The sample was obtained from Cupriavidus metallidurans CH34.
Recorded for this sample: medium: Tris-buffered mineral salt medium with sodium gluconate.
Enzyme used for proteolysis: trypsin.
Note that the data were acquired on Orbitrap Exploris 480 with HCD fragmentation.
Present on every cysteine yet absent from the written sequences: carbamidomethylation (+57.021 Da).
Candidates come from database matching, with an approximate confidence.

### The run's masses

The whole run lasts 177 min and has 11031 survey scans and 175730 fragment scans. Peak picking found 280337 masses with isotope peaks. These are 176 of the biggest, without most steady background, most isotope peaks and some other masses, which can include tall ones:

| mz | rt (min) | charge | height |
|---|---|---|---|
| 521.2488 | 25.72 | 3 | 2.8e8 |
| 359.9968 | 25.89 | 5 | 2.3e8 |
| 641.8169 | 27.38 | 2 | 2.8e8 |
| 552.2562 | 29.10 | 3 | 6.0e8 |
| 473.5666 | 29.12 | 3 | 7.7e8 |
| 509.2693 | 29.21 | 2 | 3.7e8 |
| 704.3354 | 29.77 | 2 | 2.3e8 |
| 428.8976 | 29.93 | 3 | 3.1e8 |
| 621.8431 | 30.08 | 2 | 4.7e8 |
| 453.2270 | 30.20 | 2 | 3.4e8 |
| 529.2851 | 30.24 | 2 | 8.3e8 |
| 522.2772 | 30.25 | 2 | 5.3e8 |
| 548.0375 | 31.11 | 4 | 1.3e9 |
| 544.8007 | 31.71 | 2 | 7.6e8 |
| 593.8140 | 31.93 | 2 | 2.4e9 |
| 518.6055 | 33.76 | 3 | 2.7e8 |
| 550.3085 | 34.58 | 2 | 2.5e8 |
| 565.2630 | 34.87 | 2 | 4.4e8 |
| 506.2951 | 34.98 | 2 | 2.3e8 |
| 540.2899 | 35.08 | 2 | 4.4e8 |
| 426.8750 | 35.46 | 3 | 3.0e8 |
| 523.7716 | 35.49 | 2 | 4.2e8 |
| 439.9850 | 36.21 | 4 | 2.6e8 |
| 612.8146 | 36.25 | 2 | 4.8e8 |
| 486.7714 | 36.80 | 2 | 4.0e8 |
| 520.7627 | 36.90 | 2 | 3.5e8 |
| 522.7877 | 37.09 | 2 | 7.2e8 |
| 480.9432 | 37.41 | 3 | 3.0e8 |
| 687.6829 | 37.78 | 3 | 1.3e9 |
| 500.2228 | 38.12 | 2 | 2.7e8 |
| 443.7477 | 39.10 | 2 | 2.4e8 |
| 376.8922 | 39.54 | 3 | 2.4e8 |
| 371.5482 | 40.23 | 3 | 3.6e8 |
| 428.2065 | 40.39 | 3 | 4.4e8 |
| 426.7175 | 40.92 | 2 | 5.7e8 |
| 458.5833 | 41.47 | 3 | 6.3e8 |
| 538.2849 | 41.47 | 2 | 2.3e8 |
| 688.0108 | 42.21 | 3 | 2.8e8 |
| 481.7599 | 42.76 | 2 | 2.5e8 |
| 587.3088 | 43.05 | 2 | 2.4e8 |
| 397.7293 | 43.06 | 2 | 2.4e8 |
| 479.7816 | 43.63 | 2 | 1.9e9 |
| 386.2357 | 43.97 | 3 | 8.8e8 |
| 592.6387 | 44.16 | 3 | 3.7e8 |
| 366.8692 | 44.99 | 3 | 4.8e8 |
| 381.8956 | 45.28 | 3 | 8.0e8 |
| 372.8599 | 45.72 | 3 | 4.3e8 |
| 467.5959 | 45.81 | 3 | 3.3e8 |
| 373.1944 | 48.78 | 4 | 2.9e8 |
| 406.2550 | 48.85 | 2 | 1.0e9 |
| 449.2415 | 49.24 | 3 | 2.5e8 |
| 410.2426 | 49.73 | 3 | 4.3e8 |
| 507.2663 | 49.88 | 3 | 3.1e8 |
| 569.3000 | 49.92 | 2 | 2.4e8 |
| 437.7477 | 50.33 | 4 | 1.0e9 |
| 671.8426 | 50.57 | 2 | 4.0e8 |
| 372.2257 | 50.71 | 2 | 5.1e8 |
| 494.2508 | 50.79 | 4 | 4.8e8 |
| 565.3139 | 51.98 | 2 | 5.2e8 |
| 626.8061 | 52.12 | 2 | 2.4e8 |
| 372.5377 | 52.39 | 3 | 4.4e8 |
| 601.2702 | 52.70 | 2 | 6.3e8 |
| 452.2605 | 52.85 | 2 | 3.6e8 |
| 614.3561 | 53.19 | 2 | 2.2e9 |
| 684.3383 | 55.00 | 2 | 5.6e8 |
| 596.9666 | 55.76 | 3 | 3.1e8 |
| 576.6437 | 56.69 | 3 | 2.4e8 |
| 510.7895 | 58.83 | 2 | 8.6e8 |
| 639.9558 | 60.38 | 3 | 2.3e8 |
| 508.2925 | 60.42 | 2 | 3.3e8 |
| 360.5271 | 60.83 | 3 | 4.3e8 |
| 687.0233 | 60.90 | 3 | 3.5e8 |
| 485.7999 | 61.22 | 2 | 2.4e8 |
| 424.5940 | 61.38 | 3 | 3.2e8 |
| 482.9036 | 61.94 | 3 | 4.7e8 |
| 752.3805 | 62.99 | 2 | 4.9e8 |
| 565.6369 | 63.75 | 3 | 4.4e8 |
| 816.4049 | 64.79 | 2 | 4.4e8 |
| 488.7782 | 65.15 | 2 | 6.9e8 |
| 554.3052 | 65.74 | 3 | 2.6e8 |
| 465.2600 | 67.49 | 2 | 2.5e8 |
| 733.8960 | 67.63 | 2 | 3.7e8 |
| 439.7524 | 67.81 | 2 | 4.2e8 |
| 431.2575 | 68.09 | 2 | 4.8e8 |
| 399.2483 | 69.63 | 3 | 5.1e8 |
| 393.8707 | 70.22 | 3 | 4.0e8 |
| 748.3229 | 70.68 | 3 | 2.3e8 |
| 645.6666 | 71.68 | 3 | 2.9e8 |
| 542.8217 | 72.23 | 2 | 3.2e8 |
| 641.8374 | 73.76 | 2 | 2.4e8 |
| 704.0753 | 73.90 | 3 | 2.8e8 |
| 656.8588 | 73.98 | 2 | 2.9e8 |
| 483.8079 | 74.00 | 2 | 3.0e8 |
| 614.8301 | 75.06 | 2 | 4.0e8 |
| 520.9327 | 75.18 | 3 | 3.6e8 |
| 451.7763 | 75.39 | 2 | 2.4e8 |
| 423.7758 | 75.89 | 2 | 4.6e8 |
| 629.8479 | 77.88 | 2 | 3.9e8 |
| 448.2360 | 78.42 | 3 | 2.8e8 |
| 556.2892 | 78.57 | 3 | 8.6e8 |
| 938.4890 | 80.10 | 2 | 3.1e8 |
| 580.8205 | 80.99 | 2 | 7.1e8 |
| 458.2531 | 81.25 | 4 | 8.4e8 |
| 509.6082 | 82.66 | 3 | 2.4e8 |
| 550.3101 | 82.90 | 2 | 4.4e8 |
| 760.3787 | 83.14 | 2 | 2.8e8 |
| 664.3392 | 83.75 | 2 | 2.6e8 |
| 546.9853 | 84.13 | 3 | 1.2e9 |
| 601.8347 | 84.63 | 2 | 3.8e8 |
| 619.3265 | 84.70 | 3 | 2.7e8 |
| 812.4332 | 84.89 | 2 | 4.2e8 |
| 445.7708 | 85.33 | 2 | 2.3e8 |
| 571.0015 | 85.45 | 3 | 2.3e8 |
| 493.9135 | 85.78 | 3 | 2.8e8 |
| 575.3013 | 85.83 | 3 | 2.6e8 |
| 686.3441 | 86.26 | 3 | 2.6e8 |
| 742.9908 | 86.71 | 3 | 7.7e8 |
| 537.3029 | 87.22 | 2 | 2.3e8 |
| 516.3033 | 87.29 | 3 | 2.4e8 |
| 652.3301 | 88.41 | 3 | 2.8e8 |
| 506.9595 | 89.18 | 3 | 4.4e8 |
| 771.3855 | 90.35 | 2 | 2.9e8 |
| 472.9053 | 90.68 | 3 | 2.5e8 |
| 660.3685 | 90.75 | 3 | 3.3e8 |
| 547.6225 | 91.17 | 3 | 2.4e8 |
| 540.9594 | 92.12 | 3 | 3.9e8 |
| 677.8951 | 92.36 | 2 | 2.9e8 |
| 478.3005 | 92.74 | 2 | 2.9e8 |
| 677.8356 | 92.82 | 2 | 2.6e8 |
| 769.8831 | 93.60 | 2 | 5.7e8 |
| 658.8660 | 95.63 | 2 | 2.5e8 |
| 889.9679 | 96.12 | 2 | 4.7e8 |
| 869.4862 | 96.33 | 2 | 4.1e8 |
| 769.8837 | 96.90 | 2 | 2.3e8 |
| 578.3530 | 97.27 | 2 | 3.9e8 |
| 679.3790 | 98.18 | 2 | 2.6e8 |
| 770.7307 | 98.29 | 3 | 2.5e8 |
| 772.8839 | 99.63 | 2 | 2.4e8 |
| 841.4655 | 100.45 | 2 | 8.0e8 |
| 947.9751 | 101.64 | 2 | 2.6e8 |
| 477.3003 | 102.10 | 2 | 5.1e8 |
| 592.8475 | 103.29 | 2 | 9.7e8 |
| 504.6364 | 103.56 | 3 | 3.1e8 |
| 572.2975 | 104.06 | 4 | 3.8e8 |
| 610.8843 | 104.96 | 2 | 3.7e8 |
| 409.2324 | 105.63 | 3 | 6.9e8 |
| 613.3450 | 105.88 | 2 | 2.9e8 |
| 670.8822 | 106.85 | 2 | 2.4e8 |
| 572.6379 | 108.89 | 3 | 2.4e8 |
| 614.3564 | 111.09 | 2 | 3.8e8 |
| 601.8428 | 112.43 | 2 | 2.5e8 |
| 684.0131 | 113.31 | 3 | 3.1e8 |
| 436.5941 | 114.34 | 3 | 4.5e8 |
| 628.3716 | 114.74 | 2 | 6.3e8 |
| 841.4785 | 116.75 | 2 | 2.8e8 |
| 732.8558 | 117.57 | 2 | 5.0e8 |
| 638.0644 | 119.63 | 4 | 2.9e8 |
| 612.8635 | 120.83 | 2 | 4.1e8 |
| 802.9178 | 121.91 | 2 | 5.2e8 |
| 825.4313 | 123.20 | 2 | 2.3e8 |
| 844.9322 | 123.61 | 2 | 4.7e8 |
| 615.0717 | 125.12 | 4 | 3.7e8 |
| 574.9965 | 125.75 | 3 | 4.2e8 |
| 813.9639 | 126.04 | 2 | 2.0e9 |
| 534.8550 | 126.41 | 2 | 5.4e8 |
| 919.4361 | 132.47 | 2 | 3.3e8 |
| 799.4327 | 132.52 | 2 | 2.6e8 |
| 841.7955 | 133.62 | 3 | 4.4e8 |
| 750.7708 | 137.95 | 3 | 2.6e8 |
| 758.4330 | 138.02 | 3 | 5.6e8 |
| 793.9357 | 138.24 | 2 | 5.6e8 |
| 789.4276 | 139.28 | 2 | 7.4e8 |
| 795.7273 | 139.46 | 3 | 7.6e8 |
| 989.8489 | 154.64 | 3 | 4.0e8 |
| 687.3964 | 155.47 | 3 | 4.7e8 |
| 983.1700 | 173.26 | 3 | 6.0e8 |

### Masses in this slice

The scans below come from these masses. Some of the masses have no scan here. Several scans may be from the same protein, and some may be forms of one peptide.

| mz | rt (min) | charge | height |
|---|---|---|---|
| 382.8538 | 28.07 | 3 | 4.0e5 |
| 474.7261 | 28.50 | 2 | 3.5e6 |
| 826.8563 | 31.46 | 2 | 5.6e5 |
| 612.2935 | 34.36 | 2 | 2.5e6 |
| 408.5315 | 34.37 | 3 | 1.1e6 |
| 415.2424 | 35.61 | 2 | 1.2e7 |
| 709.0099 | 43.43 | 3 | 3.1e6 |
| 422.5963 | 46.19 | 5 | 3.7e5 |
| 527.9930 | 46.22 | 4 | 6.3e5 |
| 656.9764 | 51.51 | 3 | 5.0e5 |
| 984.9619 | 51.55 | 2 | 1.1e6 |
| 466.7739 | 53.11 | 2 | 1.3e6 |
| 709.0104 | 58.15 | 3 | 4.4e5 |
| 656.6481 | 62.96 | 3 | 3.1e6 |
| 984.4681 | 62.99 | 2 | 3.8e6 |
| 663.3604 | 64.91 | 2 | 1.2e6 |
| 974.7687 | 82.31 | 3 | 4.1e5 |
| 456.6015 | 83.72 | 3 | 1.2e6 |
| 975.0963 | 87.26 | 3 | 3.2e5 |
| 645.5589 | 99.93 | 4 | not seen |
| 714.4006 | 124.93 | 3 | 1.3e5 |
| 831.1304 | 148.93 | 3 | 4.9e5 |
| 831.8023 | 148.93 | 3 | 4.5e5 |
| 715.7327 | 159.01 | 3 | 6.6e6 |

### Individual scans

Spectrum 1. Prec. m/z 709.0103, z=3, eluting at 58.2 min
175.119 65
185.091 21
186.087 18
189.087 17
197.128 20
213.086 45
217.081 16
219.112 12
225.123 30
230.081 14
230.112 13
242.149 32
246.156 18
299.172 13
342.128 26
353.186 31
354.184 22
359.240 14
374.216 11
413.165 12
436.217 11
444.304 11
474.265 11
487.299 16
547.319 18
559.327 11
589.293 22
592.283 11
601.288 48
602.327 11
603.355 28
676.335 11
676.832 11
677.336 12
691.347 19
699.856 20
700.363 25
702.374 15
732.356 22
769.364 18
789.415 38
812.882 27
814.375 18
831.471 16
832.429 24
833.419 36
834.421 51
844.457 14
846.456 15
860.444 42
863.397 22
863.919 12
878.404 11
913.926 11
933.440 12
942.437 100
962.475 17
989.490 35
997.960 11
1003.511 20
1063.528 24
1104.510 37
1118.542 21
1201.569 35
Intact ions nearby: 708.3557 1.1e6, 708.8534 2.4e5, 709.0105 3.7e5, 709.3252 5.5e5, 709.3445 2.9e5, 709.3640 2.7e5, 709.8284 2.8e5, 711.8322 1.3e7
Leading candidate: LQGTTSGEYTQDVAN[Deamidated]DIRR (prob. 0.90)
Source protein: Succinate dehydrogenase flavoprotein subunit (sdhA, Q1LKG5)
Identified fragments: 942.437 = y17++, 175.119 = y1, 242.149 = b2, 225.123 = b2-NH3, 812.882 = y14++, 863.397 = y15++, 769.364 = y13++, 844.457 = y7, 299.172 = b3, 677.336 = y11++ M+2, 933.440 = y17-H2O++, 559.327 = y4, 913.926 = y16++, 676.832 = y11++ M+1, 676.335 = y11++, 997.960 = y18-NH3++, 444.304 = y3

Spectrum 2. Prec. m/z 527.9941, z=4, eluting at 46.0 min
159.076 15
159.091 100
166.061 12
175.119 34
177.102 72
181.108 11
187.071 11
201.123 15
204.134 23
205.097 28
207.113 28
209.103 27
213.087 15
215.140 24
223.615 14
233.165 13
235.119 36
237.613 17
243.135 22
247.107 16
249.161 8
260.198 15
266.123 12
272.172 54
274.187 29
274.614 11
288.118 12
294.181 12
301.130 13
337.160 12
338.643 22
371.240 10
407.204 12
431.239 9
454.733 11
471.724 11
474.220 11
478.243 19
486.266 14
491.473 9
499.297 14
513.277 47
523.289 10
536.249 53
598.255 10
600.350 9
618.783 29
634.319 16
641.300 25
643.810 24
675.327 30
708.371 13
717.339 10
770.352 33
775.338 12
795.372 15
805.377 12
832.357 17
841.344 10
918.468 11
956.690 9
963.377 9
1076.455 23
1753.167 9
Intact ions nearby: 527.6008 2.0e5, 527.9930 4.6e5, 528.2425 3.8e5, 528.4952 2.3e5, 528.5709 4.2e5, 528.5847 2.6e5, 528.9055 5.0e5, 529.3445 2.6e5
Leading candidate: GAHAHSDFPNRDDENWLK (prob. 0.90)
Source protein: Succinate dehydrogenase flavoprotein subunit (sdhA, Q1LKG5)
Identified fragments: 159.091 = Imm-W, 643.810 = y10++, 338.643 = b7++, 237.613 = b5++, 832.357 = b15++, 260.198 = y2, 775.338 = b14++, 266.123 = b3, 337.160 = b4, 474.220 = b5, 717.339 = y11++
Looks chimeric with: RAGLDYHEYATMR/3 at m/z 528.25, with 175.119 = y1, 407.204 = y3, 478.243 = y4, 513.277 = b5, 770.352 = y6

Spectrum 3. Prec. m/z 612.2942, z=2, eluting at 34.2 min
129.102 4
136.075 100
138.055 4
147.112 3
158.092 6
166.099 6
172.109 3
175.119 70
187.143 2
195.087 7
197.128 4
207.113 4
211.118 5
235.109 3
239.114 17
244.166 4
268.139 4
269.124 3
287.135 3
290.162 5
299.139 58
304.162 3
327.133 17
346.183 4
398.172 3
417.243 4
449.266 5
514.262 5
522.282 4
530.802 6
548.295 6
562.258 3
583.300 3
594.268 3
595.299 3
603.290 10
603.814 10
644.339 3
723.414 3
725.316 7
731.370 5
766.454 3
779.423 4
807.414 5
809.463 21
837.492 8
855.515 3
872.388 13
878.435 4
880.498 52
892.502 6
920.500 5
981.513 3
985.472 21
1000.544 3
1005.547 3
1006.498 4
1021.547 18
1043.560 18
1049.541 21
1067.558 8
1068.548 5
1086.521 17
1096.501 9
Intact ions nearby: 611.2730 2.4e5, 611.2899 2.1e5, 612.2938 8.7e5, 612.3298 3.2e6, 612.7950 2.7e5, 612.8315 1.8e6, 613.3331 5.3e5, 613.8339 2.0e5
Leading candidate: HTLFYSEGNR (prob. 0.99)
Source protein: Succinate dehydrogenase flavoprotein subunit (sdhA, Q1LKG5)
Identified fragments: 136.075 = Imm-Y, 175.119 = y1, 985.472 = y8, 1086.521 = y9, 239.114 = b2, 872.388 = y7, 603.290 = precursor-H2O++, 725.316 = y6, 158.092 = y1-NH3, 211.118 = a2, 346.183 = y3, 562.258 = y5, 398.172 = int. FYS

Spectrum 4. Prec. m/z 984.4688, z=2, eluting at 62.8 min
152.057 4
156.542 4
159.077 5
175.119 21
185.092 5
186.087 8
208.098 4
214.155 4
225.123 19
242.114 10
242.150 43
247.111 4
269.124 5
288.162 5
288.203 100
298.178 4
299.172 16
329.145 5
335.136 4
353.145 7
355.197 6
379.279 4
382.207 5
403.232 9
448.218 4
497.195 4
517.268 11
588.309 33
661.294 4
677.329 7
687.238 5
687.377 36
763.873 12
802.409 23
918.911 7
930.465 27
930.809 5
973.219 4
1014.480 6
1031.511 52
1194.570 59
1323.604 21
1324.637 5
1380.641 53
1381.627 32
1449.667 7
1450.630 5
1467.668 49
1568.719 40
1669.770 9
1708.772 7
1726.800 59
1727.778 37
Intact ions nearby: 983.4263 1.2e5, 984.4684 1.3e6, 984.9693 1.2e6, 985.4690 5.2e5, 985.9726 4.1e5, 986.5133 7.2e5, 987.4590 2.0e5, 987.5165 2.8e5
Compared with scan 1, this peptide measures about 157.09 Da lighter. The peaks in common include scan 1's b2, b3 and y1. Moved by the same mass: scan 1's y7 to 687.377 (y6 here).
Leading candidate: LQGTTSGEYTQDVANDIR (prob. 0.99)
Source protein: Succinate dehydrogenase flavoprotein subunit (sdhA, Q1LKG5)
Identified fragments: 288.203 = y2, 1194.570 = y10, 1726.800 = y16, 1380.641 = b13, 1031.511 = y9, 1467.668 = y13, 242.150 = b2, 1568.719 = y14, 687.377 = y6, 588.309 = b6, 930.465 = y8, 802.409 = y7, 175.119 = y1, 1323.604 = y11, 225.123 = b2-NH3, 299.172 = b3, 517.268 = y4, 403.232 = y3, 1669.770 = y15, 186.087 = int. QG, 1449.667 = y13-H2O, 1708.772 = y16-H2O, 918.911 = y17-H2O++, 1014.480 = y9-NH3, 1450.630 = y13-NH3, 159.077 = int. GT, 382.207 = b4-H2O, 214.155 = a2

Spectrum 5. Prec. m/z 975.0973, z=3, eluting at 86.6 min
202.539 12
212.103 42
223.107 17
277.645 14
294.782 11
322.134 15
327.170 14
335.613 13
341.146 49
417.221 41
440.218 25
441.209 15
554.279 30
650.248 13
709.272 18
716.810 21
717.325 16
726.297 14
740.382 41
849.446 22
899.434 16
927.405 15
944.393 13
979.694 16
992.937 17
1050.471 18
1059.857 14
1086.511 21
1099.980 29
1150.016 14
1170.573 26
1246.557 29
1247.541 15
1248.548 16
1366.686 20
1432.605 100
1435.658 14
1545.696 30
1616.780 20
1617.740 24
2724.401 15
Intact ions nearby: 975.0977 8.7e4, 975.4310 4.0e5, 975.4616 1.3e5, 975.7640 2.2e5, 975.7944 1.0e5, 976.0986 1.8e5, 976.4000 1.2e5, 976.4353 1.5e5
Leading candidate: N[Deamidated]GNPNEVVNGFYAIGECSCVSVHGANR picked at isotope +1 (prob. 0.50) or NGN[Deamidated]PNEVVNGFYAIGECSCVSVHGANR picked at isotope +1 (prob. 0.15) or NGNPN[Deamidated]EVVNGFYAIGECSCVSVHGANR picked at isotope +1 (prob. 0.15) or NGNPNEVVN[Deamidated]GFYAIGECSCVSVHGANR picked at isotope +1 (prob. 0.10)
Source protein: Succinate dehydrogenase flavoprotein subunit (sdhA, Q1LKG5)
Identified fragments (best match): 1432.605 = y13, 341.146 = int. PNE, 740.382 = y7, 417.221 = y4, 554.279 = y5, 1545.696 = y14, 1246.557 = y11, 440.218 = int. PNEV, 716.810 = y13++, 1086.511 = y10, 709.272 = b7-NH3, 726.297 = b7, 277.645 = y5++

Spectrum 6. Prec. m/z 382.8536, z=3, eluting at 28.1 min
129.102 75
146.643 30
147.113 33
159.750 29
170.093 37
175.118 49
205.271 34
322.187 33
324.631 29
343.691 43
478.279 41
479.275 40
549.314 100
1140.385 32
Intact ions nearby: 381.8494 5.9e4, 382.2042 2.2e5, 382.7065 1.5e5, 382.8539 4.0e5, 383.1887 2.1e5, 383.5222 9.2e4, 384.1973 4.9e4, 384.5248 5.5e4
Leading candidate: NMQSHAGVFR (prob. 0.99)
Source protein: Succinate dehydrogenase flavoprotein subunit (sdhA, Q1LKG5)
Identified fragments: 549.314 = y5, 175.118 = y1, 343.691 = y6++, 478.279 = y4, 322.187 = y2

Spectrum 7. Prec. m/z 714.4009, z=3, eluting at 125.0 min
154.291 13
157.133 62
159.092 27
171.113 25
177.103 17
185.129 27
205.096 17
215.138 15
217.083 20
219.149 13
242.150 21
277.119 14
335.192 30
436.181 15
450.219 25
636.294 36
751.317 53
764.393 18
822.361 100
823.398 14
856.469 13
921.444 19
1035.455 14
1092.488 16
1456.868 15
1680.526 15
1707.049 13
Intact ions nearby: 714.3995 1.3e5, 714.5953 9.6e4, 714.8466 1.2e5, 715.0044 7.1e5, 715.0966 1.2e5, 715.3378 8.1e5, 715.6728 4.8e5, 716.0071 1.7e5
Leading candidate: not identified
Several fragments fit a peptide of similar m/z: ALGFEFVASEGNVADWDSTK/3 at m/z 715.00, with 185.129 = b2, 242.150 = b3, 335.192 = y3, 450.219 = y4, 636.294 = y5, 764.393 = b7, 822.361 = y7, 1092.488 = y10

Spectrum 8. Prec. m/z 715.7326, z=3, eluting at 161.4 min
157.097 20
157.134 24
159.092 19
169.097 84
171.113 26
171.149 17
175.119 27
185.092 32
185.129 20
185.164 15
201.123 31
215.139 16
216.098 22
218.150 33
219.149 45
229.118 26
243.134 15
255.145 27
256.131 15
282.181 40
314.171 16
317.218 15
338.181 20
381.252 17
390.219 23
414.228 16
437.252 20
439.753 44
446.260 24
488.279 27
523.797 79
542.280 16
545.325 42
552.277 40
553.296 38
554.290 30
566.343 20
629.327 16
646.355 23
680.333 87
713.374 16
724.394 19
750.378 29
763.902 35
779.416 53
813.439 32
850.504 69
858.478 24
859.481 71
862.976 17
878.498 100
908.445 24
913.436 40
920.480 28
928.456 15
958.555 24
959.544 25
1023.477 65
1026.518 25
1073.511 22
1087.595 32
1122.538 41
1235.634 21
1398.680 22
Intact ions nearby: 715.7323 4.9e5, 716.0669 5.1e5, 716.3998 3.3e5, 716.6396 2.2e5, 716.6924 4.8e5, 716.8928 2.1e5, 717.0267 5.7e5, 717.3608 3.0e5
Leading candidate: VFNTALVEALEVSNLVEVAK (prob. 0.90)
Source protein: Succinate dehydrogenase flavoprotein subunit (sdhA, Q1LKG5)
Identified fragments: 859.481 = y8, 219.149 = a2, 545.325 = y5, 218.150 = y2, 1087.595 = y10, 201.123 = y2-NH3, 958.555 = y9, 446.260 = y4, 646.355 = b6, 629.327 = b6-NH3, 317.218 = y3
Looks chimeric with: GIEELAHYIVDEVQDVYR/3 at m/z 716.69, with 171.113 = b2, 175.119 = y1, 338.181 = y2, 437.252 = y3, 542.280 = b5, 552.277 = y4, 680.333 = y5, 750.378 = b7, 908.445 = y7, 913.436 = b8, 1023.477 = y8, 1026.518 = b9, 1122.538 = y9, 1398.680 = y11

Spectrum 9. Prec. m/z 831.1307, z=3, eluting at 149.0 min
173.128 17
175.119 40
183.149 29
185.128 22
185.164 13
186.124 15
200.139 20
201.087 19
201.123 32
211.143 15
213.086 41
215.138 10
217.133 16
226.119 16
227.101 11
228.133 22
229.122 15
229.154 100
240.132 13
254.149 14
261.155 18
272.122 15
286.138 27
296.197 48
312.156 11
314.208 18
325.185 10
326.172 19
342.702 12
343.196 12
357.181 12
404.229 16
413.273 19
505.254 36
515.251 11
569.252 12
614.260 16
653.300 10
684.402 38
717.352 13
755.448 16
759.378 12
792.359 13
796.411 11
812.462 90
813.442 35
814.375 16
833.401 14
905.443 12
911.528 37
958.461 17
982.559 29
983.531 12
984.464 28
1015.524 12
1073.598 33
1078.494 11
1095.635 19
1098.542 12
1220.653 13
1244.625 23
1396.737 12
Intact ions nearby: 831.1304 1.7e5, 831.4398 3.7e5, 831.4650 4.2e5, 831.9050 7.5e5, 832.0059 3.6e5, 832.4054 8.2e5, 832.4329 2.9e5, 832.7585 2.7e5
Leading candidate: LSIVPAGAESASALELAVGAPVAELR (prob. 0.90)
Source protein: Transcriptional regulator (Rmet_3895, Q1LGG3)
Identified fragments: 812.462 = y8, 296.197 = b3-H2O, 175.119 = y1, 684.402 = y6, 911.528 = y9, 201.123 = b2, 982.559 = y10, 228.133 = int. AVG, 413.273 = b4, 1095.635 = y11, 314.208 = b3, 173.128 = a2, 755.448 = y7, 226.119 = int. PAG, 1396.737 = b15, 342.702 = y6++, 343.196 = int. ASAL, 325.185 = int. VPAG

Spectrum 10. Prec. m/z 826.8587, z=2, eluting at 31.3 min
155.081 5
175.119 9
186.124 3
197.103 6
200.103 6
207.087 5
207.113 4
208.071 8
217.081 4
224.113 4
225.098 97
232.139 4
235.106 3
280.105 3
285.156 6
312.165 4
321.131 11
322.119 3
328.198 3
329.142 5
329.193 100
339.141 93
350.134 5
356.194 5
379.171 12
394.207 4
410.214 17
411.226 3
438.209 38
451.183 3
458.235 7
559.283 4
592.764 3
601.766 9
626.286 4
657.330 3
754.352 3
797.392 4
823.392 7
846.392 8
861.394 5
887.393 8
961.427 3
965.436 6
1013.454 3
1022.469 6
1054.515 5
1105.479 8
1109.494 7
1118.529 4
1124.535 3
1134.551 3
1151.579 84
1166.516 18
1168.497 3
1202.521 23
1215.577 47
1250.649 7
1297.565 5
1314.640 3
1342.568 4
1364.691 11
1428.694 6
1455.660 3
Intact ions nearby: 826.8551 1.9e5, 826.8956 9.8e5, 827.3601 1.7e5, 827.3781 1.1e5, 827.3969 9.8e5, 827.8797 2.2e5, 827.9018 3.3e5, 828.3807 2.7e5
Leading candidate: FSDTPGSDGTETPEGR (prob. 0.75) or FSDTPGSDGTETEPGR (prob. 0.10)
Source protein: Transcriptional regulator, LysR family (Rmet_5360, Q1LCA7), if the peptide is right
Identified fragments (best match): 1202.521 = y12, 601.766 = y12++, 175.119 = y1, 846.392 = y8, 1105.479 = y11, 458.235 = y4, 350.134 = b3, 559.283 = y5, 207.113 = a2, 232.139 = y2, 961.427 = y9, 235.106 = b2, 451.183 = b4, 592.764 = y12-H2O++

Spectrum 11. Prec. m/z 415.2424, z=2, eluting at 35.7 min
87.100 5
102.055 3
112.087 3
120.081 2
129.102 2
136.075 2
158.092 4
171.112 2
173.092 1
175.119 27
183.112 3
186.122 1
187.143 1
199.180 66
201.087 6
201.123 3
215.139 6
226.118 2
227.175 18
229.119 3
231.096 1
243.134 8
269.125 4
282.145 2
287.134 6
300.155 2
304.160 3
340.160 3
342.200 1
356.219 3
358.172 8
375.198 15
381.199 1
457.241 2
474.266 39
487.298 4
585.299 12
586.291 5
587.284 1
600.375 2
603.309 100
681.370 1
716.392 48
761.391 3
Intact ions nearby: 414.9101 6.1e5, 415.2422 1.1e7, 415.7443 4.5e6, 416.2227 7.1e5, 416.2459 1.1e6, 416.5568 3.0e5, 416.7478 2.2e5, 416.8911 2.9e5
Leading candidate: ILEVAER (prob. 0.60) or LLEVAER (prob. 0.40)
Source protein: Succinate dehydrogenase flavoprotein subunit (sdhA, Q1LKG5)
Identified fragments (best match): 603.309 = y5, 199.180 = a2, 716.392 = y6, 474.266 = y4, 175.119 = y1, 227.175 = b2, 375.198 = y3, 585.299 = y5-H2O, 358.172 = y3-NH3, 243.134 = int. LE, 201.087 = int. AE, 287.134 = y2-NH3, 215.139 = int. LE-CO, 158.092 = y1-NH3, 102.055 = Imm-E, 304.160 = y2, 201.123 = int. EV-CO, 112.087 = Imm-R-NH3, 356.219 = b3, 229.119 = int. EV, 300.155 = int. EVA, 457.241 = y4-NH3, 282.145 = int. EVA-H2O, 171.112 = int. VA, 173.092 = int. AE-CO, 342.200 = int. LEV

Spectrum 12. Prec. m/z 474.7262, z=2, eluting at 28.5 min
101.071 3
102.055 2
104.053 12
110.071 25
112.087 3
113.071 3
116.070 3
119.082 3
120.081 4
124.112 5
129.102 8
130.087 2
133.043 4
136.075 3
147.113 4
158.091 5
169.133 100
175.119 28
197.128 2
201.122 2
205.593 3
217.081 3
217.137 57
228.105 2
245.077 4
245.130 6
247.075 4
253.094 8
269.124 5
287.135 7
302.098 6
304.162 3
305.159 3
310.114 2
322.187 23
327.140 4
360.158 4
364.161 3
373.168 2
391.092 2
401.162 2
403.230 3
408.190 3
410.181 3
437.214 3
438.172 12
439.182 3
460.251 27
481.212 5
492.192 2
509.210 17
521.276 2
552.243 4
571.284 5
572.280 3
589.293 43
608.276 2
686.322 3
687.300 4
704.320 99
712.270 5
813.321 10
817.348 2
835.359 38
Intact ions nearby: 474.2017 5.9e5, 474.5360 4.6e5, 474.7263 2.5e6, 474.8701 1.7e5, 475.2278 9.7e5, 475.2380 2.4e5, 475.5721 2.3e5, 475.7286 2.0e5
Leading candidate: LMDEGVER (prob. 0.99)
Source protein: Succinate dehydrogenase flavoprotein subunit (sdhA, Q1LKG5)
Identified fragments: 704.320 = y6, 217.137 = a2, 589.293 = y5, 835.359 = y7, 175.119 = y1, 460.251 = y4, 104.053 = Imm-M, 287.135 = y2-NH3, 245.130 = b2, 302.098 = int. DEG, 571.284 = y5-H2O, 158.091 = y1-NH3, 245.077 = int. DE, 360.158 = b3, 247.075 = int. MD, 112.087 = Imm-R-NH3, 304.162 = y2, 217.081 = int. DE-CO, 403.230 = y3, 817.348 = y7-H2O, 102.055 = Imm-E
Looks chimeric with: HDGQAVTCDDFR/3 at m/z 474.20, with 253.094 = b2, 310.114 = b3, 322.187 = y2, 437.214 = y3, 438.172 = b4, 509.210 = b5, 552.243 = y4, 608.276 = b6, 712.270 = y5, 813.321 = y6

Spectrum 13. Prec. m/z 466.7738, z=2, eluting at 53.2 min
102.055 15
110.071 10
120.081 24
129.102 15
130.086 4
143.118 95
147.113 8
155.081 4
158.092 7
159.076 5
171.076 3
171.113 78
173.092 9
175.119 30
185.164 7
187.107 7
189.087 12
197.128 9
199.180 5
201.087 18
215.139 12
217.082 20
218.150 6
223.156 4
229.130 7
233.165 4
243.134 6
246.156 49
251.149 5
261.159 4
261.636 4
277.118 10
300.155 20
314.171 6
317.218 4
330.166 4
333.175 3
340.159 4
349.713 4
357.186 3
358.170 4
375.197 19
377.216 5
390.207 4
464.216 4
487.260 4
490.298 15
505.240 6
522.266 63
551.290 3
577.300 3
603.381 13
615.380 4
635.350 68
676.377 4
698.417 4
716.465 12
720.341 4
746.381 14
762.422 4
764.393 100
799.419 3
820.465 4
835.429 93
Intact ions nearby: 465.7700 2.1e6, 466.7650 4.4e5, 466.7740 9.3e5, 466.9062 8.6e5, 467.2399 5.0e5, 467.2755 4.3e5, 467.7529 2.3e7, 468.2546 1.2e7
Leading candidate: SELLLTTR (prob. 0.80) or none of these (prob. 0.20)
Source protein: Transcriptional regulator, LysR family (Rmet_5360, Q1LCA7), if the peptide is right
Identified fragments: 175.119 = y1, 217.082 = b2, 102.055 = Imm-E, 490.298 = y4, 603.381 = y5, 716.465 = y6, 189.087 = a2, 158.092 = y1-NH3, 377.216 = y3, 330.166 = b3
Looks chimeric with: VAELFEAR/2 at m/z 467.75, with 171.113 = b2, 246.156 = y2, 300.155 = b3, 375.197 = y3, 522.266 = y4, 635.350 = y5, 764.393 = y6, 835.429 = y7

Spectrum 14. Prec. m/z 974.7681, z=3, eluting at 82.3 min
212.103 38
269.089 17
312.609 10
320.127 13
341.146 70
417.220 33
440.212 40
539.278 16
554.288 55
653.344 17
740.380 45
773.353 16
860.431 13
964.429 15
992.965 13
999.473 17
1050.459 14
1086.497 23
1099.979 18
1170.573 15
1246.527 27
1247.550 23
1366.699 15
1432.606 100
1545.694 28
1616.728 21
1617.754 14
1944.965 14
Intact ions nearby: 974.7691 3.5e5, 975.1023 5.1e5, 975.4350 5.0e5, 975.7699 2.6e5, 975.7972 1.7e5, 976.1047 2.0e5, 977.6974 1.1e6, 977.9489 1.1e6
Leading candidate: NGNPNEVVN[Deamidated]GFYAIGECSCVSVHGANR (prob. 0.55) or N[Deamidated]GNPNEVVNGFYAIGECSCVSVHGANR (prob. 0.15) or NGNPN[Deamidated]EVVNGFYAIGECSCVSVHGANR (prob. 0.10) or NGN[Deamidated]PNEVVNGFYAIGECSCVSVHGANR (prob. 0.05)
Source protein: Succinate dehydrogenase flavoprotein subunit (sdhA, Q1LKG5)
Identified fragments (best match): 1432.606 = y13, 341.146 = int. PNE, 554.288 = y5, 740.380 = y7, 440.212 = int. PNEV, 212.103 = int. NP, 417.220 = y4, 1545.694 = y14, 1246.527 = y11, 1086.497 = y10, 1616.728 = y15, 653.344 = y6, 999.473 = y9, 269.089 = b3-NH3, 539.278 = int. PNEVV, 773.353 = y14++, 320.127 = int. N[Deamidated]GF

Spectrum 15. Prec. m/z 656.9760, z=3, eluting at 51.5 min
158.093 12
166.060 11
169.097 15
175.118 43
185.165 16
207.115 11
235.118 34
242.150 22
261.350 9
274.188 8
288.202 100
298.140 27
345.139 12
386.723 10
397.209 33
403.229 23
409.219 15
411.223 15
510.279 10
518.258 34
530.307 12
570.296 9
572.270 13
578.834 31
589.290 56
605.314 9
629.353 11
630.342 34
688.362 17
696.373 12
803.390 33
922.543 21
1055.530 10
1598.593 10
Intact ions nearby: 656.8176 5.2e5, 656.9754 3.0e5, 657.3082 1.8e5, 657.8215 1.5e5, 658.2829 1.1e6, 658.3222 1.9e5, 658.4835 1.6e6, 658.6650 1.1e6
Against scan 4, this peptide measures about 0.98 Da heavier. Shared peaks include scan 4's b2, y1, y2 and y3. Moved by the same mass: that scan's y4 to 518.258, y6 to 688.362, y7 to 803.390.
Leading candidate: LQGTTSGEYTQDVAN[Deamidated]DIR (prob. 0.90)
Source protein: Succinate dehydrogenase flavoprotein subunit (sdhA, Q1LKG5)
Identified fragments: 288.202 = y2, 589.290 = y5, 175.118 = y1, 518.258 = y4, 803.390 = y7, 403.229 = y3, 242.150 = b2, 688.362 = y6, 572.270 = y5-NH3, 345.139 = int. TQD, 158.093 = y1-NH3

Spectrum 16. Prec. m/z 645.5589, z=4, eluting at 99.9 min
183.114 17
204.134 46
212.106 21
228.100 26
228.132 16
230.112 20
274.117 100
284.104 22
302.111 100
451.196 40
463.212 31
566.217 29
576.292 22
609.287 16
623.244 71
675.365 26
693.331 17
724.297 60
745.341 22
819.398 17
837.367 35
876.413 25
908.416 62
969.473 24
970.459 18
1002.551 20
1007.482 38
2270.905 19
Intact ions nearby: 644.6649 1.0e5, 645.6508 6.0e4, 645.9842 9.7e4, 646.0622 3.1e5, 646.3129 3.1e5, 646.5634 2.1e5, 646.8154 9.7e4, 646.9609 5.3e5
Leading candidate: no reliable match

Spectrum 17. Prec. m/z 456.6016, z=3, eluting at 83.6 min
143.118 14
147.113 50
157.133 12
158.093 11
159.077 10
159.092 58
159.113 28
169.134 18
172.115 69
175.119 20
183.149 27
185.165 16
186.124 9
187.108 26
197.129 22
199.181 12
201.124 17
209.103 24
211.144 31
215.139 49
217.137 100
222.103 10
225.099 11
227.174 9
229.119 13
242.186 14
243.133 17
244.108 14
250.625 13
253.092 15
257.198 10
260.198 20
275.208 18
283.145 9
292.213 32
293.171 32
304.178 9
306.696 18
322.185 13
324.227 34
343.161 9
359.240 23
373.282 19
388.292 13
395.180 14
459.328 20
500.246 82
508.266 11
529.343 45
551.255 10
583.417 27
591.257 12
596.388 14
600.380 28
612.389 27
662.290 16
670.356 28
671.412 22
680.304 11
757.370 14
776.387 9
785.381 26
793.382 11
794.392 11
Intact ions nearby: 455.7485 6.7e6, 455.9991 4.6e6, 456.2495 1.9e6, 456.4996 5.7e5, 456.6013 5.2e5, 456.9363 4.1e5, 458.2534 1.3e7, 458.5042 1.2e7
Leading candidate: LRDDLGDPLLIK (prob. 0.99)
Source protein: Transcriptional regulator, LysR family (Rmet_5360, Q1LCA7)
Identified fragments: 500.246 = b4, 147.113 = y1, 324.227 = int. PLL, 292.213 = y5++, 670.356 = b6, 583.417 = y5, 785.381 = b7, 260.198 = y2, 373.282 = y3, 242.186 = y2-H2O, 250.625 = b4++

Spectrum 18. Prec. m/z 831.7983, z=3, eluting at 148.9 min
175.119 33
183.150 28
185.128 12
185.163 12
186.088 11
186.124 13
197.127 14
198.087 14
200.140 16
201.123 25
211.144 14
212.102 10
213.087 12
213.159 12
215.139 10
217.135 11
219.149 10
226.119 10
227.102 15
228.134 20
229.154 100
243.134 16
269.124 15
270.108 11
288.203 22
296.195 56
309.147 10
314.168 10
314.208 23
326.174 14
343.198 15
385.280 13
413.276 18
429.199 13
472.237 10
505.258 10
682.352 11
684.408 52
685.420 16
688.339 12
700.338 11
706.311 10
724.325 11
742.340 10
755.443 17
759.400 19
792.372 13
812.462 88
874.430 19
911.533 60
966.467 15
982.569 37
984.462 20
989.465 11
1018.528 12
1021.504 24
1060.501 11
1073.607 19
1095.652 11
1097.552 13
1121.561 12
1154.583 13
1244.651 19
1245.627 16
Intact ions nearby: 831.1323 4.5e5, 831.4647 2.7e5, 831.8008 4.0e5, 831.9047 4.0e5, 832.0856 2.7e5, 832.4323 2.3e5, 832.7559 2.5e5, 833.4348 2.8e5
Leading candidate: LSIVPAGAESASALELAVGAPVAELR picked at isotope +2 (prob. 0.90)
Source protein: Transcriptional regulator (Rmet_3895, Q1LGG3)
Identified fragments: 812.462 = y8, 911.533 = y9, 296.195 = b3-H2O, 684.408 = y6, 982.569 = y10, 175.119 = y1, 201.123 = b2, 314.208 = b3, 288.203 = y2, 228.134 = int. AVG, 413.276 = b4, 755.443 = y7, 343.198 = int. ASAL, 385.280 = a4, 1095.652 = y11, 226.119 = int. PAG

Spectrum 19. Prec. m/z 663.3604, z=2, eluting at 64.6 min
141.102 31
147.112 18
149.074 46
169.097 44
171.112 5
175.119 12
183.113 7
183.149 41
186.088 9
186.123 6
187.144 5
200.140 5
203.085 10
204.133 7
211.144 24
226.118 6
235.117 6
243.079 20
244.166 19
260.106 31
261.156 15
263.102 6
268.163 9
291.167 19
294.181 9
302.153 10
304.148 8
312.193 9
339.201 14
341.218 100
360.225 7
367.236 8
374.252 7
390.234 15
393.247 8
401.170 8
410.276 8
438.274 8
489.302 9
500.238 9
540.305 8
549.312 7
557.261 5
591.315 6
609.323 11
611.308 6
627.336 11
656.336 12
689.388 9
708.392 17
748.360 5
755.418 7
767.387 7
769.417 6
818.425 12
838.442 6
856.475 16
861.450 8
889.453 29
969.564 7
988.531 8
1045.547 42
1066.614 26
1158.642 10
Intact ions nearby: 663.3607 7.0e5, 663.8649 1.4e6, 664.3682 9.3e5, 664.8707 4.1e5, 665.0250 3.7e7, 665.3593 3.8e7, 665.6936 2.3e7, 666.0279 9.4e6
Leading candidate: MQPLTVESVPPK (prob. 0.99)
Source protein: Succinate dehydrogenase flavoprotein subunit (sdhA, Q1LKG5)
Identified fragments: 341.218 = y3, 260.106 = b2, 1066.614 = y10, 243.079 = b2-NH3, 244.166 = y2, 147.112 = y1, 856.475 = y8, 339.201 = int. QPL, 627.336 = int. PLTVES, 294.181 = int. VPP, 312.193 = int. PLT, 540.305 = int. PLTVE, 969.564 = y9

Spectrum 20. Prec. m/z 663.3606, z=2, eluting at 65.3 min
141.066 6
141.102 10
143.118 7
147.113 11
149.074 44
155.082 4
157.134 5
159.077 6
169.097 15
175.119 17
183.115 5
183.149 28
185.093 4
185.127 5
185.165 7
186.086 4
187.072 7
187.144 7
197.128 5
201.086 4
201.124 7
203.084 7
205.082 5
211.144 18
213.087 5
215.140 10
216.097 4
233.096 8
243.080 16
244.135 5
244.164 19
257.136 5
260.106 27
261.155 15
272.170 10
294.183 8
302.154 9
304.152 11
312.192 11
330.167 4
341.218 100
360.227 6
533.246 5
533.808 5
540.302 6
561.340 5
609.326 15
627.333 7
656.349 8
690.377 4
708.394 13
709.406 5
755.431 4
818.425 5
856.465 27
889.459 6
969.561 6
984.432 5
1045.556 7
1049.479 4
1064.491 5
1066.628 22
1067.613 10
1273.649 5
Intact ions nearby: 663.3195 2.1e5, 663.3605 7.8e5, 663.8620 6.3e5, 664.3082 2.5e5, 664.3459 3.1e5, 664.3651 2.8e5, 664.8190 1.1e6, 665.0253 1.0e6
Same precursor as scan 19. Shared peaks include scan 19's b2, y1, y2, y3, y8, y9 and y10.
Leading candidate: MQPLTVESVPPK (prob. 0.99)
Source protein: Succinate dehydrogenase flavoprotein subunit (sdhA, Q1LKG5)
Identified fragments: 341.218 = y3, 856.465 = y8, 260.106 = b2, 1066.628 = y10, 244.164 = y2, 243.080 = b2-NH3, 312.192 = int. PLT, 147.113 = y1, 656.349 = y6, 294.183 = int. VPP, 627.333 = int. PLTVES, 540.302 = int. PLTVE, 969.561 = y9, 533.808 = y10++, 755.431 = y7, 330.167 = int. TVE

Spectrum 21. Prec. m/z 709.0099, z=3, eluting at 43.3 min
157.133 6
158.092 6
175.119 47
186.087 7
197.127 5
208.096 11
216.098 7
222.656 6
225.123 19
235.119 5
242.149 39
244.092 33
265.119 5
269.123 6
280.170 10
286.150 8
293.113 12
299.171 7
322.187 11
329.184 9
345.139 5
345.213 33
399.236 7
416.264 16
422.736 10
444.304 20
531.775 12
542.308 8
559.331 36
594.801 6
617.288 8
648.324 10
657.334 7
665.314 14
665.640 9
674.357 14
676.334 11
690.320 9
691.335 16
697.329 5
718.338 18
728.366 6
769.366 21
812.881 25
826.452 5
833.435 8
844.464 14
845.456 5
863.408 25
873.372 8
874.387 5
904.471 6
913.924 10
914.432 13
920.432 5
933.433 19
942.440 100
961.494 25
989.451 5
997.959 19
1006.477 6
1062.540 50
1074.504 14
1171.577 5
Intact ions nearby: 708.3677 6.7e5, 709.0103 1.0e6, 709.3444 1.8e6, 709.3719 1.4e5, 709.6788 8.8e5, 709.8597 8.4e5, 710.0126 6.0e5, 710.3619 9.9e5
The same precursor as scan 1, but 15 min earlier. Shared peaks include scan 1's y4, y7, y11++, y13++, y14++, y15++, y16++ and y17++.
Leading candidate: LQGTTSGEYTQDVAN[Deamidated]DIRR (prob. 0.99)
Source protein: Succinate dehydrogenase flavoprotein subunit (sdhA, Q1LKG5)
Identified fragments: 942.440 = y17++, 175.119 = y1, 242.149 = b2, 559.331 = y4, 244.092 = int. QD, 863.408 = y15++, 812.881 = y14++, 769.366 = y13++, 444.304 = y3, 933.433 = y17-H2O++, 225.123 = b2-NH3, 997.959 = y18-NH3++, 844.464 = y7, 674.357 = y5, 914.432 = y16++ M+1, 293.113 = int. EY, 676.334 = y11++, 913.924 = y16++, 280.170 = y4++, 422.736 = y7++, 542.308 = y4-NH3, 216.098 = int. QD-CO, 186.087 = int. QG, 299.171 = b3, 657.334 = y5-NH3, 158.092 = y1-NH3, 728.366 = y6-NH3, 222.656 = y3++, 1006.477 = y18++, 594.801 = y10++, 345.139 = int. TQD, 826.452 = y7-H2O, 265.119 = int. YT, 1171.577 = y10-NH3

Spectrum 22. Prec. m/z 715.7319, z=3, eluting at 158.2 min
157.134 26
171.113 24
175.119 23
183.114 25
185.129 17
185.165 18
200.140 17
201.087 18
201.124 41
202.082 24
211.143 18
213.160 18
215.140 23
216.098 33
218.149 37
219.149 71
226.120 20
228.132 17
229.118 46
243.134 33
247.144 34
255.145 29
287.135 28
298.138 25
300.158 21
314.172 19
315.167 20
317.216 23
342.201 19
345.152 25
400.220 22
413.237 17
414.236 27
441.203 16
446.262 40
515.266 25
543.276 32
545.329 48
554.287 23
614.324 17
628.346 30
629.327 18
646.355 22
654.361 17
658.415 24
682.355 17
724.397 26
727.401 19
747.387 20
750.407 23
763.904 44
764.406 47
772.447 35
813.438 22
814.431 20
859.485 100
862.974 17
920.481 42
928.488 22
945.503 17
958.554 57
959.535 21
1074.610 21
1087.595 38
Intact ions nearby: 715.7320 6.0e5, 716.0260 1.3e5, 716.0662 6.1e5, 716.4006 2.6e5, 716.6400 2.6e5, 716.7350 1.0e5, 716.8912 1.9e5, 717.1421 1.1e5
The same precursor as scan 8, but 3 min earlier. Shared peaks include that scan's b6, y2, y3, y4, y5, y8, y9 and y10.
Leading candidate: VFNTALVEALEVSNLVEVAK (prob. 0.99)
Source protein: Succinate dehydrogenase flavoprotein subunit (sdhA, Q1LKG5)
Identified fragments: 859.485 = y8, 219.149 = a2, 958.554 = y9, 545.329 = y5, 229.118 = int. VE, 201.124 = y2-NH3, 446.262 = y4, 1087.595 = y10, 218.149 = y2, 772.447 = y7, 247.144 = b2, 216.098 = int. NT, 243.134 = int. LE, 628.346 = b6-H2O, 287.135 = int. NTA, 414.236 = int. VSNL, 157.134 = int. AL-CO, 515.266 = b5-H2O, 171.113 = int. VA, 202.082 = int. SN, 658.415 = y6, 215.140 = int. LE-CO, 317.216 = y3, 646.355 = b6, 400.220 = int. NTAL, 315.167 = int. SNL, 342.201 = int. LVE, 314.172 = int. EAL, 213.160 = int. LV, 185.165 = int. LV-CO, 201.087 = int. EA, 629.327 = b6-NH3, 228.132 = int. NL, 185.129 = int. AL, 200.140 = y2-H2O, 945.503 = b9, 413.237 = int. ALVE

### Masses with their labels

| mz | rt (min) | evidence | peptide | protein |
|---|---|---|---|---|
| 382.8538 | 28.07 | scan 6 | NMQSHAGVFR | sdhA |
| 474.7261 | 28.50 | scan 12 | LMDEGVER | sdhA |
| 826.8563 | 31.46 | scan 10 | FSDTPGSDGTETPEGR (uncertain) | Transcriptional regulator, LysR family (Q1LCA7), if the peptide is right |
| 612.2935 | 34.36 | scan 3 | HTLFYSEGNR | sdhA |
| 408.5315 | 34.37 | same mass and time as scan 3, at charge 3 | HTLFYSEGNR | sdhA |
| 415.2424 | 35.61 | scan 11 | ILEVAER (I or L uncertain) | sdhA |
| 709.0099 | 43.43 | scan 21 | LQGTTSGEYTQDVAN[Deamidated]DIRR | sdhA |
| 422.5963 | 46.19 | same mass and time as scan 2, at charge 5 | GAHAHSDFPNRDDENWLK | sdhA |
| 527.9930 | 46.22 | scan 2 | GAHAHSDFPNRDDENWLK | sdhA |
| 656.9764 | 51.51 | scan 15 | LQGTTSGEYTQDVAN[Deamidated]DIR | sdhA |
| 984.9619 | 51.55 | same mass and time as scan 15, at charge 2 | LQGTTSGEYTQDVAN[Deamidated]DIR | sdhA |
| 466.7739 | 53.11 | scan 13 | SELLLTTR (uncertain) | Transcriptional regulator, LysR family (Q1LCA7), if the peptide is right |
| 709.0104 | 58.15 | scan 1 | LQGTTSGEYTQDVAN[Deamidated]DIRR | sdhA |
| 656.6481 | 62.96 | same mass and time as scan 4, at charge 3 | LQGTTSGEYTQDVANDIR | sdhA |
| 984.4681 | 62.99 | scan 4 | LQGTTSGEYTQDVANDIR | sdhA |
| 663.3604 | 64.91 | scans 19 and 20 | MQPLTVESVPPK | sdhA |
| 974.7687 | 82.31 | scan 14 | NGNPNEVVN[Deamidated]GFYAIGECSCVSVHGANR (uncertain) | sdhA |
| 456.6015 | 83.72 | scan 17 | LRDDLGDPLLIK | Transcriptional regulator, LysR family (Q1LCA7) |
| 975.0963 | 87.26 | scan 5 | N[Deamidated]GNPNEVVNGFYAIGECSCVSVHGANR picked at isotope +1 (uncertain) | sdhA |
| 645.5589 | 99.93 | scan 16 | unlabelled | - |
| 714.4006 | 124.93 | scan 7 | unlabelled | - |
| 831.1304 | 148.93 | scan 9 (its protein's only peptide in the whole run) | LSIVPAGAESASALELAVGAPVAELR | Transcriptional regulator (Q1LGG3) (rests on one peptide) |
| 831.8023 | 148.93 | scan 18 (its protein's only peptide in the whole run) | LSIVPAGAESASALELAVGAPVAELR picked at isotope +2 | Transcriptional regulator (Q1LGG3) (rests on one peptide) |
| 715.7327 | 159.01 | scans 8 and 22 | VFNTALVEALEVSNLVEVAK | sdhA |

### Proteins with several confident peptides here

- Scans 1, 2, 3, 4, 5, 6, 8, 11, 12, 14, 15, 19, 20, 21 and 22: 10 peptides of Succinate dehydrogenase flavoprotein subunit (sdhA, Q1LKG5). These scans cover residues 377-403, 451-479, 483-497, 509-528, 542-569 and 577-588 of its 592 residues.